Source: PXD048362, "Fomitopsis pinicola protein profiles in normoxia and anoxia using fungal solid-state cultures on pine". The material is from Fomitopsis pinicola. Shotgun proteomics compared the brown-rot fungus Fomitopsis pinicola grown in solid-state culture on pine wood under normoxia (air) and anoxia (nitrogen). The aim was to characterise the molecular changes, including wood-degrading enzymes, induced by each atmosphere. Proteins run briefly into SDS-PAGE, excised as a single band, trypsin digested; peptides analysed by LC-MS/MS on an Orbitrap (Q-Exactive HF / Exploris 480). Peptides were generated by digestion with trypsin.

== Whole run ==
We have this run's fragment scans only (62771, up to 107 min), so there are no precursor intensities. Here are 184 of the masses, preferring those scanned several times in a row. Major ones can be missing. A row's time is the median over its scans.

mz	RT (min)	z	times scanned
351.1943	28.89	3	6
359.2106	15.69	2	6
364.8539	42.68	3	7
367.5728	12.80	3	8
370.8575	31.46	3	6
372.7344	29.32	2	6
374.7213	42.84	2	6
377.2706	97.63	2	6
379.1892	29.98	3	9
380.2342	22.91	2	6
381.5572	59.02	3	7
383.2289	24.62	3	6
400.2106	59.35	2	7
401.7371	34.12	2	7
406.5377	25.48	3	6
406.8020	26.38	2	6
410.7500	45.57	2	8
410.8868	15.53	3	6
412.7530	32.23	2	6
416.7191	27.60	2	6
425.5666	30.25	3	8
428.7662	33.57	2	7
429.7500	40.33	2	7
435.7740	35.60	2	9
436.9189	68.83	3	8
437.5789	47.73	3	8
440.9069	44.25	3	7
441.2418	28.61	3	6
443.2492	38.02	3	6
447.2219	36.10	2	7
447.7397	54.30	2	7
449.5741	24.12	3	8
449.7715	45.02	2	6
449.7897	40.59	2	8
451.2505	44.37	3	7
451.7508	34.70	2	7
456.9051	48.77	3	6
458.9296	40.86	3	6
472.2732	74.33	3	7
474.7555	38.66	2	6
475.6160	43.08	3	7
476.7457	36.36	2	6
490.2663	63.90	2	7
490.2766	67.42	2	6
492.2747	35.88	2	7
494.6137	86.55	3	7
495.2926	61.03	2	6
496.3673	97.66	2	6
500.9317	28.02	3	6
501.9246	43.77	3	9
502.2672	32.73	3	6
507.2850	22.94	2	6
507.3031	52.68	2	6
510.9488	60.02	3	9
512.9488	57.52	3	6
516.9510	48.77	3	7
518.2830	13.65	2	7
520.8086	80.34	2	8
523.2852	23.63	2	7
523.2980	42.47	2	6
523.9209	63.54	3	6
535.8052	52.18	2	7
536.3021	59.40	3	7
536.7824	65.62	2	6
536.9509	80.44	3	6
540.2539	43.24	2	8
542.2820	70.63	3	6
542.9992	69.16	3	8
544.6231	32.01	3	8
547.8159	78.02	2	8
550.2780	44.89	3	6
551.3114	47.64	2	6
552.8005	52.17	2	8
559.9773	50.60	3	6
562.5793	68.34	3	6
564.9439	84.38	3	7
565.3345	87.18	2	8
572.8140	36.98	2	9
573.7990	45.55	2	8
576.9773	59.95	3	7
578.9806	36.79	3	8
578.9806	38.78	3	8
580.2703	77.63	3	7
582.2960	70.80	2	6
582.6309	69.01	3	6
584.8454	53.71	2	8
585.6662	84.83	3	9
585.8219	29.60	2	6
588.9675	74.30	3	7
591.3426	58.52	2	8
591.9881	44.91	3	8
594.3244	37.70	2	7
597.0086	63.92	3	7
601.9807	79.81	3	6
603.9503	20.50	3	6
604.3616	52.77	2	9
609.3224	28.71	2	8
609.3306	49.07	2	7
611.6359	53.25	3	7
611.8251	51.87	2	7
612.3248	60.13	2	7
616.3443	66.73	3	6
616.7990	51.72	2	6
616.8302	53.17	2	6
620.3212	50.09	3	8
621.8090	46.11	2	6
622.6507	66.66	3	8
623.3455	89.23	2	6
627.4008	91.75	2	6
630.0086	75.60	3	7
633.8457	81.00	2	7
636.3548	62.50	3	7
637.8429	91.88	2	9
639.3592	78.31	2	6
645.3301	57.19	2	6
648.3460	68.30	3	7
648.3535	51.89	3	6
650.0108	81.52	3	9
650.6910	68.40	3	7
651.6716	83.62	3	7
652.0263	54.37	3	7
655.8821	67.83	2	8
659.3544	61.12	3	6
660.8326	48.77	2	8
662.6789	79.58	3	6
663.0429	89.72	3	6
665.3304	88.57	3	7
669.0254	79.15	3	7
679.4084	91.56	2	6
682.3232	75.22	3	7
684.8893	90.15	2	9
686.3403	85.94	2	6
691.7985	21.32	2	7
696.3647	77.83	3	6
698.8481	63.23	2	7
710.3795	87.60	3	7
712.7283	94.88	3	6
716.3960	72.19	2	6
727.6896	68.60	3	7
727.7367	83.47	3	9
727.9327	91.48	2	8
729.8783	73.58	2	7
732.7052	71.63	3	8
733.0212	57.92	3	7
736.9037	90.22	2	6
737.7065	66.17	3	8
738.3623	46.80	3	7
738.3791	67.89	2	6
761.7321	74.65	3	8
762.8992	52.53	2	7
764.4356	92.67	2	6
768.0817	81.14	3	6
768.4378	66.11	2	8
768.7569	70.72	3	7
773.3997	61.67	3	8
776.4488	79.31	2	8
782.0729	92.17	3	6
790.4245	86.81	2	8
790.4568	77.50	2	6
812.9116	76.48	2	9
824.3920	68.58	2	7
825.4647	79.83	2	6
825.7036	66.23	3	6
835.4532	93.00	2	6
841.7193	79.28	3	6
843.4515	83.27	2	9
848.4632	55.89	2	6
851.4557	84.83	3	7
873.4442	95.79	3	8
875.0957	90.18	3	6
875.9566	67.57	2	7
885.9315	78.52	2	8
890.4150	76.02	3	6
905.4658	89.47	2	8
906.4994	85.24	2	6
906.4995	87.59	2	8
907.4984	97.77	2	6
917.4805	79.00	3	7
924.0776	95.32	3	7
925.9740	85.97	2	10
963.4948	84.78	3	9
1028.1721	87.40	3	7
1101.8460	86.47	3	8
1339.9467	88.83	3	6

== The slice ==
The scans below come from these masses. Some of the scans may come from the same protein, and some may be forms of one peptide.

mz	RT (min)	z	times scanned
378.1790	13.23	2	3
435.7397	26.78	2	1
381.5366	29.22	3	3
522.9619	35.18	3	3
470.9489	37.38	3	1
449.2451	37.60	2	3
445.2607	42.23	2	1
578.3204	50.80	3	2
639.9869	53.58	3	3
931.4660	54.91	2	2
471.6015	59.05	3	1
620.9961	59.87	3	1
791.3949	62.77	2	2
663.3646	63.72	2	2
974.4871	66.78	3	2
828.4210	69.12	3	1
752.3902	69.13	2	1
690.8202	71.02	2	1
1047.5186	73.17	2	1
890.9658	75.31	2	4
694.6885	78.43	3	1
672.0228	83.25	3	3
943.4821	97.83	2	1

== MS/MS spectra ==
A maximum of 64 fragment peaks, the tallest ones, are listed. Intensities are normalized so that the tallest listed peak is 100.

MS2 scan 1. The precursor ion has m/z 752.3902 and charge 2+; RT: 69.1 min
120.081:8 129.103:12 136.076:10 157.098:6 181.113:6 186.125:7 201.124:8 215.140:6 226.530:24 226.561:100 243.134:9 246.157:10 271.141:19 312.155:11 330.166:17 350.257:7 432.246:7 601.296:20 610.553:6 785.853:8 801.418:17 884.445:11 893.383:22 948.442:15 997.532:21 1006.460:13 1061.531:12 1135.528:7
Candidates:
1. IESILM[+15.9949]SLPEEAR [very strong]
From: coproporphyrinogen oxidase (FOMPIDRAFT_1025739, S8FAB7, Fomitopsis schrenkii)
Identified fragments: 246.157 [y2 +AR], 601.296 [y5 +PEE], 801.418 [y7 +SL], 948.442 [y8 +M[+15.9949]], 1061.531 [y9 +L], 243.134 [b2 +IE], 330.166 [b3 +S], 884.445 [y8-CH4SO], 997.532 [y9-CH4SO], 312.155 [b3-H2O], 215.140 [a2]

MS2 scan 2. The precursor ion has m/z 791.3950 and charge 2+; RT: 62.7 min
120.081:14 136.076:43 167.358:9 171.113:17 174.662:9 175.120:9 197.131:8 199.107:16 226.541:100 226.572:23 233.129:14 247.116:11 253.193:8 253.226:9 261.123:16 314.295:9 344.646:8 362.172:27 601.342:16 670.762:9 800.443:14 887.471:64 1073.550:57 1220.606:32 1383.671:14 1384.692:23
Candidates:
1. TPYFWSAQGQQLR [very strong]
From: Rieske domain-containing protein (FOMPIDRAFT_1110795, S8ES04, Fomitopsis schrenkii)
Identified fragments: 175.120 [y1 +R], 601.342 [y5], 800.443 [y7 +AQ], 887.471 [y8 +S], 1073.550 [y9 +W], 1220.606 [y10 +F], 1383.671 [y11 +Y], 199.107 [b2 +TP], 362.172 [b3 +Y], 171.113 [a2], 233.129 [internal-PY-CO], 261.123 [internal-PY], 120.081 [immonium F], 136.076 [immonium Y]

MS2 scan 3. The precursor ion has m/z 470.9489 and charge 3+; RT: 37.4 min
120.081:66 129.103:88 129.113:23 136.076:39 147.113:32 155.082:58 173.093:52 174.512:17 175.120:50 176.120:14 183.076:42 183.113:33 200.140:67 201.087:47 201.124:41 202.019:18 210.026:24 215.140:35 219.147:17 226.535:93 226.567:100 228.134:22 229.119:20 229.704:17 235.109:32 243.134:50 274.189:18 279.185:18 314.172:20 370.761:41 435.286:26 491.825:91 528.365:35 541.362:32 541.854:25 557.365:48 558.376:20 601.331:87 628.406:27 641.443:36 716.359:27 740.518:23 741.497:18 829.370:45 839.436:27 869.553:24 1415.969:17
Candidates:
1. EAEVLEVLKKPR [very strong]
From: coproporphyrinogen oxidase (FOMPIDRAFT_1025739, S8FAB7, Fomitopsis schrenkii)
Identified fragments: 175.120 [y1 +R], 528.365 [y4 +KKP], 641.443 [y5 +L], 740.518 [y6 +V], 370.761 [y6++], 869.553 [y7 +E], 435.286 [y7++], 491.825 [y8++ +L], 541.362 [y9++ +V], 201.087 [b2 +EA], 183.076 [b2-H2O], 173.093 [a2], 129.113 [immonium R]

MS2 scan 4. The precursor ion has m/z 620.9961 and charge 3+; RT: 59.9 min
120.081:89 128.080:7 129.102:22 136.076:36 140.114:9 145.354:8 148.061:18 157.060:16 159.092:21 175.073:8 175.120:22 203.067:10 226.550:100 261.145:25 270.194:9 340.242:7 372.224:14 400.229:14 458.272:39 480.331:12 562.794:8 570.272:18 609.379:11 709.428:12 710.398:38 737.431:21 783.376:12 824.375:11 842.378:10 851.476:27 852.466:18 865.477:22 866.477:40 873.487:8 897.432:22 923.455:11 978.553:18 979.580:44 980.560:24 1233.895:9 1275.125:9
Candidates:
1. RLPIEGANLNNVYTMR [very strong]
From: Rieske domain-containing protein (FOMPIDRAFT_1110795, S8ES04, Fomitopsis schrenkii)
Identified fragments: 175.120 [y1 +R], 570.272 [y4 +YTM], 783.376 [y6 +NV], 897.432 [y7 +N], 270.194 [b2 +RL], 480.331 [b4 +PI], 609.379 [b5 +E], 737.431 [b7 +GA], 851.476 [b8 +N], 136.076 [immonium Y]

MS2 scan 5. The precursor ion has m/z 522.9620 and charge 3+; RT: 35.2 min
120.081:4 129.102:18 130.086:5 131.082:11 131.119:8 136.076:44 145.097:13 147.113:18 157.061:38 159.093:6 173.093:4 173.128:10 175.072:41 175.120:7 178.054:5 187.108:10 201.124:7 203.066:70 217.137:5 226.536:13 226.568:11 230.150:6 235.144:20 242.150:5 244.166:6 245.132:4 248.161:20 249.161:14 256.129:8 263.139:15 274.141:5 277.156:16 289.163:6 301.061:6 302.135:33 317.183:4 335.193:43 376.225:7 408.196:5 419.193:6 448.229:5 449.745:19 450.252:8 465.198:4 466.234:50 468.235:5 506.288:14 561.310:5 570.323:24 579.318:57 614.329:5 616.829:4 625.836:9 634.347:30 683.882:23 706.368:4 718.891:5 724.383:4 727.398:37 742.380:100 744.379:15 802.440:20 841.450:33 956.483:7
Candidates:
1. LSVQQLGARPVEGGR [very strong]
From: Chitin-binding type-3 domain-containing protein (FOMPIDRAFT_159093, S8EQV6, Fomitopsis schrenkii)
Identified fragments: 175.120 [y1 +R], 289.163 [y3 +GG], 614.329 [y6 +PVE], 841.450 [y8 +AR], 449.745 [y9++ +G], 506.288 [y10++ +L], 570.323 [y11++ +Q], 634.347 [y12++ +Q], 683.882 [y13++ +V], 727.398 [y14++ +S], 201.124 [b2 +LS], 561.310 [y11-H2O++], 625.836 [y12-NH3++], 718.891 [y14-NH3++], 173.128 [a2], 242.150 [internal-LGA]
Looks chimeric with: SDVYIMSTK [z=2] - 147.113 [y1], 203.066 [b2], 248.161 [y2], 302.135 [b3], 335.193 [y3], 465.198 [b4], 466.234 [y4], 579.318 [y5], 742.380 [y6], 956.483 [y8]

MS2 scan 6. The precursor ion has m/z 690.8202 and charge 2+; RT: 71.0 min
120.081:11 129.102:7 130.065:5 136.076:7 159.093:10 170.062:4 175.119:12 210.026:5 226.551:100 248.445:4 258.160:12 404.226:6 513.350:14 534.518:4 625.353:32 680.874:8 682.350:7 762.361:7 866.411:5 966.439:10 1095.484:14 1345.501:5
Candidates:
1. WVEGFGWDQTR [very strong]
From: Amidohydrolase 3 domain-containing protein (FOMPIDRAFT_1017379, S8FB53, Fomitopsis schrenkii)
Identified fragments: 175.119 [y1 +R], 404.226 [y3 +QT], 762.361 [y6 +GWD], 966.439 [y8 +GF], 1095.484 [y9 +E], 258.160 [a2], 120.081 [immonium F], 159.093 [immonium W]

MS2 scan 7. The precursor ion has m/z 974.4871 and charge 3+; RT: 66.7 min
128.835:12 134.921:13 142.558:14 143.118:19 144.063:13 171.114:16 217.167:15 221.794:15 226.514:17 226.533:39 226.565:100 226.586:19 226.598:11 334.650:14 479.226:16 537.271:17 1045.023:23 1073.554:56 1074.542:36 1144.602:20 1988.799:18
Candidates:
1. GLSC[+57.0215]VFAVPHPSSPAAAQAPSNADTVLEK [weak]
From: coproporphyrinogen oxidase (FOMPIDRAFT_1025739, S8FAB7, Fomitopsis schrenkii), if the peptide is right
Identified fragments: 1073.554 [y10], 537.271 [y10++], 1144.602 [y11 +A], 171.114 [b2 +GL], 143.118 [a2]

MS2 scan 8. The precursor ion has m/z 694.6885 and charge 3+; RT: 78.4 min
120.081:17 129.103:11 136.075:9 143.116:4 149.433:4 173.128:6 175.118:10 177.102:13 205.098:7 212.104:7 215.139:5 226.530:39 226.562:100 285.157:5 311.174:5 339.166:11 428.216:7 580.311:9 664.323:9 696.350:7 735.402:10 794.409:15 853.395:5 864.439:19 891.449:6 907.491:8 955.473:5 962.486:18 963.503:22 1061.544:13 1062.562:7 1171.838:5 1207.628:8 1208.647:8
Candidates:
1. GFENALDKSGGVLVDEYLR [strong]
From: Rieske domain-containing protein (FOMPIDRAFT_1110795, S8ES04, Fomitopsis schrenkii)
Identified fragments: 175.118 [y1 +R], 580.311 [y4 +EYL], 794.409 [y6 +VD], 907.491 [y7 +L], 1207.628 [y11], 205.098 [b2 +GF], 339.166 [y5-H2O++], 177.102 [a2], 428.216 [internal-ENAL], 120.081 [immonium F], 136.075 [immonium Y]

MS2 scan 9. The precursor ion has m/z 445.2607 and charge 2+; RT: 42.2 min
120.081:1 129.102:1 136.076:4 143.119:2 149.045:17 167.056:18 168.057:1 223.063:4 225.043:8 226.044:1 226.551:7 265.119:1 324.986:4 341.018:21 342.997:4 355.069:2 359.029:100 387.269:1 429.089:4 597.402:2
Candidates:
1. [+42.0106]-SYIPVLR [weak]
From: Uncharacterized protein (DAEQUDRAFT_731919, A0A165LZP6, Daedalea quercina), if the peptide is right
Identified fragments: 387.269 [y3 +VLR], 597.402 [y5 +IP], 265.119 [a2], 136.076 [immonium Y]

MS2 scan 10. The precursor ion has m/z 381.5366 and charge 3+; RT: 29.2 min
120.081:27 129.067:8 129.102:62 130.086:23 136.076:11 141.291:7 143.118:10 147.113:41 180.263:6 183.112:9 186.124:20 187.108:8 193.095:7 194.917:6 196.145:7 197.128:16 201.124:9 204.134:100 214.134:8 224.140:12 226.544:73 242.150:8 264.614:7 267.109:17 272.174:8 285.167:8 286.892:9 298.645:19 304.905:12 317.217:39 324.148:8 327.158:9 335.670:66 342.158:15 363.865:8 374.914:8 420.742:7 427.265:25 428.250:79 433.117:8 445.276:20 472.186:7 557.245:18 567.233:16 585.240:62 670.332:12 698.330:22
Candidates:
1. GFHEGGIQIGK [very strong]
From: Chitin-binding type-3 domain-containing protein (FOMPIDRAFT_159093, S8EQV6, Fomitopsis schrenkii)
Identified fragments: 147.113 [y1 +K], 204.134 [y2 +G], 317.217 [y3 +I], 445.276 [y4 +Q], 342.158 [b3 +GFH], 264.614 [b5++ +EG], 585.240 [b6 +G], 698.330 [b7 +I], 129.102 [y1-H2O], 130.086 [y1-NH3], 186.124 [y2-H2O], 187.108 [y2-NH3], 427.265 [y4-H2O], 428.250 [y4-NH3], 324.148 [b3-H2O], 567.233 [b6-H2O], 557.245 [a6], 670.332 [a7], 242.150 [internal-IQ], 267.109 [internal-HE], 120.081 [immonium F]

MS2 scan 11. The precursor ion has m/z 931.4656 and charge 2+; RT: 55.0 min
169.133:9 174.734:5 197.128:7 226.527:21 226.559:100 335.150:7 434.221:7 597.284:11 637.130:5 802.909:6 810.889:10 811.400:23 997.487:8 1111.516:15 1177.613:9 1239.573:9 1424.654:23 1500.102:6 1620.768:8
Candidates:
1. GALPVGQQNGETLYVC[+57.0215]R [very strong]
From: Chitin-binding type-3 domain-containing protein (FOMPIDRAFT_159093, S8EQV6, Fomitopsis schrenkii)
Identified fragments: 335.150 [y2 +C[+57.0215]R], 434.221 [y3 +V], 597.284 [y4 +Y], 811.400 [y6 +TL], 997.487 [y8 +GE], 1111.516 [y9 +N], 1239.573 [y10 +Q], 1424.654 [y12 +GQ], 1620.768 [y14 +PV], 810.889 [y14++], 169.133 [internal-PV-CO], 197.128 [internal-PV]

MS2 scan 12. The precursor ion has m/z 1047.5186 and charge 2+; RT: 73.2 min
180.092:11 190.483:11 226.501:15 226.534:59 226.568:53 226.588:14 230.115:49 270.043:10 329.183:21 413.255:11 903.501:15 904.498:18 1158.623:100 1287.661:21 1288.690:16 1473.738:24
Candidates:
1. TQVYEWEPGTPYGAGAIVR [strong]
From: Chitin-binding type-3 domain-containing protein (FOMPIDRAFT_159093, S8EQV6, Fomitopsis schrenkii)
Identified fragments: 903.501 [y9], 1158.623 [y12 +PGT], 1287.661 [y13 +E], 1473.738 [y14 +W], 230.115 [b2 +TQ], 329.183 [b3 +V]

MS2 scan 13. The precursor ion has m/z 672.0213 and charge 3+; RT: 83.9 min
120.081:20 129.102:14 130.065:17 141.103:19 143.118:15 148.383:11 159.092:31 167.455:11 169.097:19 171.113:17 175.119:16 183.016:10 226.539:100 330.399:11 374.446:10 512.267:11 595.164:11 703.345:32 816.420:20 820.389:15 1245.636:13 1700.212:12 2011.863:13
Candidates:
1. KALTWGLQNWLQEAEAR [weak]
From: Chitin-binding type-3 domain-containing protein (FOMPIDRAFT_159093, S8EQV6, Fomitopsis schrenkii), if the peptide is right
Identified fragments: 175.119 [y1 +R], 703.345 [y6], 816.420 [y7 +L], 159.092 [immonium W]

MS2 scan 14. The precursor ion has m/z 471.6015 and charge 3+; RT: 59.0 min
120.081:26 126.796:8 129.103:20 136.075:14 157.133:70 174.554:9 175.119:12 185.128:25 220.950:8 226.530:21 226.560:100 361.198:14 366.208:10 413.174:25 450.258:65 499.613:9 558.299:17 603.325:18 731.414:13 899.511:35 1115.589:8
Candidates:
1. ALITDPAKIEWR [very strong]
From: Rieske domain-containing protein (FOMPIDRAFT_1110795, S8ES04, Fomitopsis schrenkii)
Identified fragments: 175.119 [y1 +R], 361.198 [y2 +W], 603.325 [y4 +IE], 731.414 [y5 +K], 366.208 [y5++], 899.511 [y7 +PA], 450.258 [y7++], 1115.589 [y9 +TD], 558.299 [y9++], 185.128 [b2 +AL], 157.133 [a2]

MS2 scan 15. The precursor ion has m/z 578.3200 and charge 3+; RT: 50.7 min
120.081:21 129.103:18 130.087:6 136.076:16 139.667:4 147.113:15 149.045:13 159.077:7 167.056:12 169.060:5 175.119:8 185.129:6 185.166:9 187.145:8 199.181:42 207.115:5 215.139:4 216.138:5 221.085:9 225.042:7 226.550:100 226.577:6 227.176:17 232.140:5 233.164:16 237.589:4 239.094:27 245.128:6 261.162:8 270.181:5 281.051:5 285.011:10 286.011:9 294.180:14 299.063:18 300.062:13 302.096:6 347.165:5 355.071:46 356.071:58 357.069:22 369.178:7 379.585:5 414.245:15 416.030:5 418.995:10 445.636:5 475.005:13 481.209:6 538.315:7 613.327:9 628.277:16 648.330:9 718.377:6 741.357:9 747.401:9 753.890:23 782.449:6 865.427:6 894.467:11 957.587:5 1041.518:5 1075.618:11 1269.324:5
Candidates:
1. IIASSADPSKAEAVVFK [strong]
From: Rieske domain-containing protein (FOMPIDRAFT_1110795, S8ES04, Fomitopsis schrenkii)
Identified fragments: 147.113 [y1 +K], 294.180 [y2 +F], 1075.618 [y10], 538.315 [y10++], 718.377 [y14++], 753.890 [y15++ +A], 227.176 [b2 +II], 129.103 [y1-H2O], 130.087 [y1-NH3], 199.181 [a2], 120.081 [immonium F]

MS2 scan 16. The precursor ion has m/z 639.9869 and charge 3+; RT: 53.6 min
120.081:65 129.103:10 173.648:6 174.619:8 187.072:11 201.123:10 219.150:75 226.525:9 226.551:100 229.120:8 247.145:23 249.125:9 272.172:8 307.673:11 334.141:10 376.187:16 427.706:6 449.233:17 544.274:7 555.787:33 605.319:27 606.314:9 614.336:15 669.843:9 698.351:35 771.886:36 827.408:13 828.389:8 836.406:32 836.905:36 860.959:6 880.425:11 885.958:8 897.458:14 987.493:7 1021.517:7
Candidates:
1. FVEFGEVGGVPADEGRPR [very strong]
From: coproporphyrinogen oxidase (FOMPIDRAFT_1025739, S8FAB7, Fomitopsis schrenkii)
Identified fragments: 272.172 [y2 +PR], 614.336 [y5 +EGR], 307.673 [y5++], 897.458 [y8 +PAD], 449.233 [y8++], 555.787 [y11++ +GGV], 605.319 [y12++ +V], 669.843 [y13++ +E], 698.351 [y14++ +G], 771.886 [y15++ +F], 836.406 [y16++ +E], 885.958 [y17++ +V], 247.145 [b2 +FV], 376.187 [b3 +E], 1021.517 [b10], 880.425 [y8-NH3], 827.408 [y16-H2O++], 219.150 [a2], 187.072 [internal-GE], 201.123 [internal-VE-CO], 229.120 [internal-VE], 334.141 [internal-EFG], 120.081 [immonium F], 836.905 [y16++ M+1]

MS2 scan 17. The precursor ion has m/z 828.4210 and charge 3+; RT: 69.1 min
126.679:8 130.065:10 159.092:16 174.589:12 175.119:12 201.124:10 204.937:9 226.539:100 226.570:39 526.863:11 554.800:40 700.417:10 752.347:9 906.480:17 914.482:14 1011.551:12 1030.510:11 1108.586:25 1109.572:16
Candidates:
1. IIQPHTSEPGWEPPNTPALWGR [weak]
From: Chitin-binding type-3 domain-containing protein (FOMPIDRAFT_159093, S8EQV6, Fomitopsis schrenkii), if the peptide is right
Identified fragments: 175.119 [y1 +R], 914.482 [y8], 1011.551 [y9 +P], 1108.586 [y10 +P], 554.800 [y10++], 906.480 [b8], 159.092 [immonium W]

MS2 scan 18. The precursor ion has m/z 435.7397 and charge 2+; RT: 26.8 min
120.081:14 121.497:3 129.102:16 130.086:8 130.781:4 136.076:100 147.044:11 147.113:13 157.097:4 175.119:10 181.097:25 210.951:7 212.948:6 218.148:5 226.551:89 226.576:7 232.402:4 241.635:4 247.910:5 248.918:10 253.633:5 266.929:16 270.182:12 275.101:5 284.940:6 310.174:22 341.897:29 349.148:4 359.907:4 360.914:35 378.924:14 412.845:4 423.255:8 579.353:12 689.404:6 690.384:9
Candidates:
1. YQGVLYK [very strong]
From: Chitin-binding type-3 domain-containing protein (FOMPIDRAFT_159093, S8EQV6, Fomitopsis schrenkii)
Identified fragments: 147.113 [y1 +K], 310.174 [y2 +Y], 423.255 [y3 +L], 579.353 [y5 +GV], 349.148 [b3 +YQG], 129.102 [y1-H2O], 130.086 [y1-NH3], 690.384 [y6-NH3], 275.101 [b2-NH3], 270.182 [internal-GVL], 136.076 [immonium Y]

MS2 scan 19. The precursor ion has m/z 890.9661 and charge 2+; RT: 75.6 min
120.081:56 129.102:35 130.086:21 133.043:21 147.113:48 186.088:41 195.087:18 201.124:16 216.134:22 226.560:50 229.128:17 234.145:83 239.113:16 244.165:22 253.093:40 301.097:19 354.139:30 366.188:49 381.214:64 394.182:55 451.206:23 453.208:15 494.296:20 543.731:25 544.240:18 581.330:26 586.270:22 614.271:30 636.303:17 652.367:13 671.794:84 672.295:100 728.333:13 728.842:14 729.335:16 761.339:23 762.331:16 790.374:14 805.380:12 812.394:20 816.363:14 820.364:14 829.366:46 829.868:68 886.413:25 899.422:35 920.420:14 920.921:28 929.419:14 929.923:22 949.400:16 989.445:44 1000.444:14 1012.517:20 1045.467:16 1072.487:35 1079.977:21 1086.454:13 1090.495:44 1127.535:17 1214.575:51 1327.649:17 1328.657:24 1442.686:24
Candidates:
1. GPSGPATWILSEGGQVPK [weak]
From: Chitin-binding type-3 domain-containing protein (FOMPIDRAFT_159093, S8EQV6, Fomitopsis schrenkii), if the peptide is right
Identified fragments: 147.113 [y1 +K], 244.165 [y2 +P], 129.102 [y1-H2O], 130.086 [y1-NH3]

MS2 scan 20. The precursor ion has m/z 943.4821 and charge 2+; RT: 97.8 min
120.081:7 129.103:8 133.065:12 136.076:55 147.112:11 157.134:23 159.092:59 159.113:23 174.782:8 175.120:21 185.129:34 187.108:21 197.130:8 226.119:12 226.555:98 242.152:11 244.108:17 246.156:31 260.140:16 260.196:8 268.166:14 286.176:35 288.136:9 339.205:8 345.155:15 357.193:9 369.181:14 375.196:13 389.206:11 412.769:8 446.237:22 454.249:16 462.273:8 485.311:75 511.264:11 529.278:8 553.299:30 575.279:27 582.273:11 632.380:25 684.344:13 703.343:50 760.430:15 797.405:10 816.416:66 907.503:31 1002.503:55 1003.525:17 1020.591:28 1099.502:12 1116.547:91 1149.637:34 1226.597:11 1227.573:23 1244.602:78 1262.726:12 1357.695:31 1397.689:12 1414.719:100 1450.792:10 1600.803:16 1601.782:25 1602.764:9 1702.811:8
Candidates:
1. ALTWGLQNWLQEAEAR [very strong]
From: Chitin-binding type-3 domain-containing protein (FOMPIDRAFT_159093, S8EQV6, Fomitopsis schrenkii)
Identified fragments: 175.120 [y1 +R], 246.156 [y2 +A], 375.196 [y3 +E], 446.237 [y4 +A], 575.279 [y5 +E], 703.343 [y6 +Q], 816.416 [y7 +L], 1002.503 [y8 +W], 1116.547 [y9 +N], 1244.602 [y10 +Q], 1357.695 [y11 +L], 1414.719 [y12 +G], 1600.803 [y13 +W], 185.129 [b2 +AL], 286.176 [b3 +T], 529.278 [b5 +WG], 357.193 [y3-H2O], 1226.597 [y10-H2O], 1227.573 [y10-NH3], 1397.689 [y12-NH3], 268.166 [b3-H2O], 454.249 [b4-H2O], 511.264 [b5-H2O], 157.134 [a2], 242.152 [internal-LQ], 244.108 [internal-WG], 260.140 [internal-TW-CO], 288.136 [internal-TW], 345.155 [internal-TWG], 159.092 [immonium W]
Looks chimeric with: SVYSSTLEIFQFPQIK [z=2] - 147.112 [y1], 187.108 [b2], 260.196 [y2], 485.311 [y4], 632.380 [y5], 907.503 [y7], 1020.591 [y8], 1149.637 [y9], 1450.792 [y12]

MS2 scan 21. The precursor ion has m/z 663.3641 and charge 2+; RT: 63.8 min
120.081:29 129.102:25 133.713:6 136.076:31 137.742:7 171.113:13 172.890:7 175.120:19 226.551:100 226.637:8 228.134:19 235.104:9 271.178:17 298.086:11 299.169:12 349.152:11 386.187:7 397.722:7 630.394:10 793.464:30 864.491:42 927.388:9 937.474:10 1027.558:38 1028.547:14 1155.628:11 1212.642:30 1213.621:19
Candidates:
1. IGGAYAYQTLLR [very strong]
From: Amidohydrolase 3 domain-containing protein (FOMPIDRAFT_1017379, S8FB53, Fomitopsis schrenkii)
Identified fragments: 175.120 [y1 +R], 630.394 [y5], 793.464 [y6 +Y], 864.491 [y7 +A], 1027.558 [y8 +Y], 1155.628 [y10 +GA], 1212.642 [y11 +G], 171.113 [b2 +IG], 228.134 [b3 +G], 299.169 [b4 +A], 271.178 [y2-NH3], 349.152 [internal-GGAY], 136.076 [immonium Y]

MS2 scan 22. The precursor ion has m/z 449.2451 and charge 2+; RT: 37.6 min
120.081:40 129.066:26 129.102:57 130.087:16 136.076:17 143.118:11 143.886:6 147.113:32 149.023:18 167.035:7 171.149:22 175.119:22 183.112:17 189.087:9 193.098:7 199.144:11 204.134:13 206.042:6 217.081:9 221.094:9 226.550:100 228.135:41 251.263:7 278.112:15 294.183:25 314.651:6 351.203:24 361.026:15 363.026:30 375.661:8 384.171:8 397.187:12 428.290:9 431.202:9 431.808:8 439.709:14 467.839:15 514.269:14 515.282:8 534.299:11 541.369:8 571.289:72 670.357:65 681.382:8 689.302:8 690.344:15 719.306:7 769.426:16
Candidates:
1. GAVVGYGFK [very strong]
From: Chitin-binding type-3 domain-containing protein (FOMPIDRAFT_159093, S8EQV6, Fomitopsis schrenkii)
Identified fragments: 147.113 [y1 +K], 294.183 [y2 +F], 351.203 [y3 +G], 514.269 [y4 +Y], 571.289 [y5 +G], 670.357 [y6 +V], 769.426 [y7 +V], 129.066 [b2 +GA], 228.135 [b3 +V], 129.102 [y1-H2O], 130.087 [y1-NH3], 171.149 [internal-VV-CO], 193.098 [internal-GY-CO], 199.144 [internal-VV], 221.094 [internal-GY], 278.112 [internal-GYG], 120.081 [immonium F], 136.076 [immonium Y]

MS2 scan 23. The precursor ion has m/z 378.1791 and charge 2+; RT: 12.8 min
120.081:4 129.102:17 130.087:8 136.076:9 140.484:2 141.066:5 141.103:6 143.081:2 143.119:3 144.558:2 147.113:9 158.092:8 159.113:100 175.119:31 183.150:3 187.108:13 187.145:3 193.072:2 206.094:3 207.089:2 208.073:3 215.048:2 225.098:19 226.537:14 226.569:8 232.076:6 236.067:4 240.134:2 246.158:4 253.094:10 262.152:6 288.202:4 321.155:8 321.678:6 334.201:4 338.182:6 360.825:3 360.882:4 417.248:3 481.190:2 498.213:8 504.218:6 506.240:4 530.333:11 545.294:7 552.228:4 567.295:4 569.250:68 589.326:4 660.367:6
Candidates: unidentified

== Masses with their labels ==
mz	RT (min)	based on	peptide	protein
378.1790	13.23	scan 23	unknown	-
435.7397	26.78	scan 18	YQGVLYK	Chitin-binding type-3 domain-containing protein (S8EQV6)
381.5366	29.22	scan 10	GFHEGGIQIGK	Chitin-binding type-3 domain-containing protein (S8EQV6)
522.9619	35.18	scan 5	LSVQQLGARPVEGGR	Chitin-binding type-3 domain-containing protein (S8EQV6)
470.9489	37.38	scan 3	EAEVLEVLKKPR	coproporphyrinogen oxidase (S8FAB7)
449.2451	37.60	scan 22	GAVVGYGFK	Chitin-binding type-3 domain-containing protein (S8EQV6)
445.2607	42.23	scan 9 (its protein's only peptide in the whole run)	[+42.0106]-SYIPVLR (only a guess)	Uncharacterized protein (A0A165LZP6), if the peptide is right (rests on one peptide)
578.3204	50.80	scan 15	IIASSADPSKAEAVVFK	Rieske domain-containing protein (S8ES04)
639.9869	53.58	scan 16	FVEFGEVGGVPADEGRPR	coproporphyrinogen oxidase (S8FAB7)
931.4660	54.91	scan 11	GALPVGQQNGETLYVC[+57.0215]R	Chitin-binding type-3 domain-containing protein (S8EQV6)
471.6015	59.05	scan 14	ALITDPAKIEWR	Rieske domain-containing protein (S8ES04)
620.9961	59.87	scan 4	RLPIEGANLNNVYTMR	Rieske domain-containing protein (S8ES04)
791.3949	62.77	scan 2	TPYFWSAQGQQLR	Rieske domain-containing protein (S8ES04)
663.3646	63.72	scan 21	IGGAYAYQTLLR	Amidohydrolase 3 domain-containing protein (S8FB53)
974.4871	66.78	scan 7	GLSC[+57.0215]VFAVPHPSSPAAAQAPSNADTVLEK (uncertain)	coproporphyrinogen oxidase (S8FAB7), if the peptide is right
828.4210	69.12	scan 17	IIQPHTSEPGWEPPNTPALWGR (uncertain)	Chitin-binding type-3 domain-containing protein (S8EQV6), if the peptide is right
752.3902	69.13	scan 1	IESILM[+15.9949]SLPEEAR	coproporphyrinogen oxidase (S8FAB7)
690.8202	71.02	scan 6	WVEGFGWDQTR	Amidohydrolase 3 domain-containing protein (S8FB53)
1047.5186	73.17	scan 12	TQVYEWEPGTPYGAGAIVR	Chitin-binding type-3 domain-containing protein (S8EQV6)
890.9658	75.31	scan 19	GPSGPATWILSEGGQVPK (uncertain)	Chitin-binding type-3 domain-containing protein (S8EQV6), if the peptide is right
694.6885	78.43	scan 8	GFENALDKSGGVLVDEYLR	Rieske domain-containing protein (S8ES04)
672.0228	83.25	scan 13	KALTWGLQNWLQEAEAR (uncertain)	Chitin-binding type-3 domain-containing protein (S8EQV6), if the peptide is right
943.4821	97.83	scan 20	ALTWGLQNWLQEAEAR	Chitin-binding type-3 domain-containing protein (S8EQV6)

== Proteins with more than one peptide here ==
- Scans 1, 3 and 16: 3 peptides of coproporphyrinogen oxidase (FOMPIDRAFT_1025739, S8FAB7, Fomitopsis schrenkii). These scans cover residues 236-253, 322-334 and 348-359 of its 364 residues. Scan 7 may belong here too.
- Scans 2, 4, 8, 14 and 15: 5 peptides of Rieske domain-containing protein (FOMPIDRAFT_1110795, S8ES04, Fomitopsis schrenkii). These scans cover residues 176-187, 239-254, 338-354, 387-405 and 460-472 of its 556 residues.
- Scans 5, 10, 11, 12, 18, 20 and 22: 7 peptides of Chitin-binding type-3 domain-containing protein (FOMPIDRAFT_159093, S8EQV6, Fomitopsis schrenkii). These scans cover residues 2-27, 165-180, 206-233, 241-249 and 275-289 of its 339 residues. Scans 13, 17 and 19 may belong here too.
- Scans 6 and 21: 2 peptides of Amidohydrolase 3 domain-containing protein (FOMPIDRAFT_1017379, S8FB53, Fomitopsis schrenkii). These scans cover residues 193-203 and 505-516 of its 636 residues.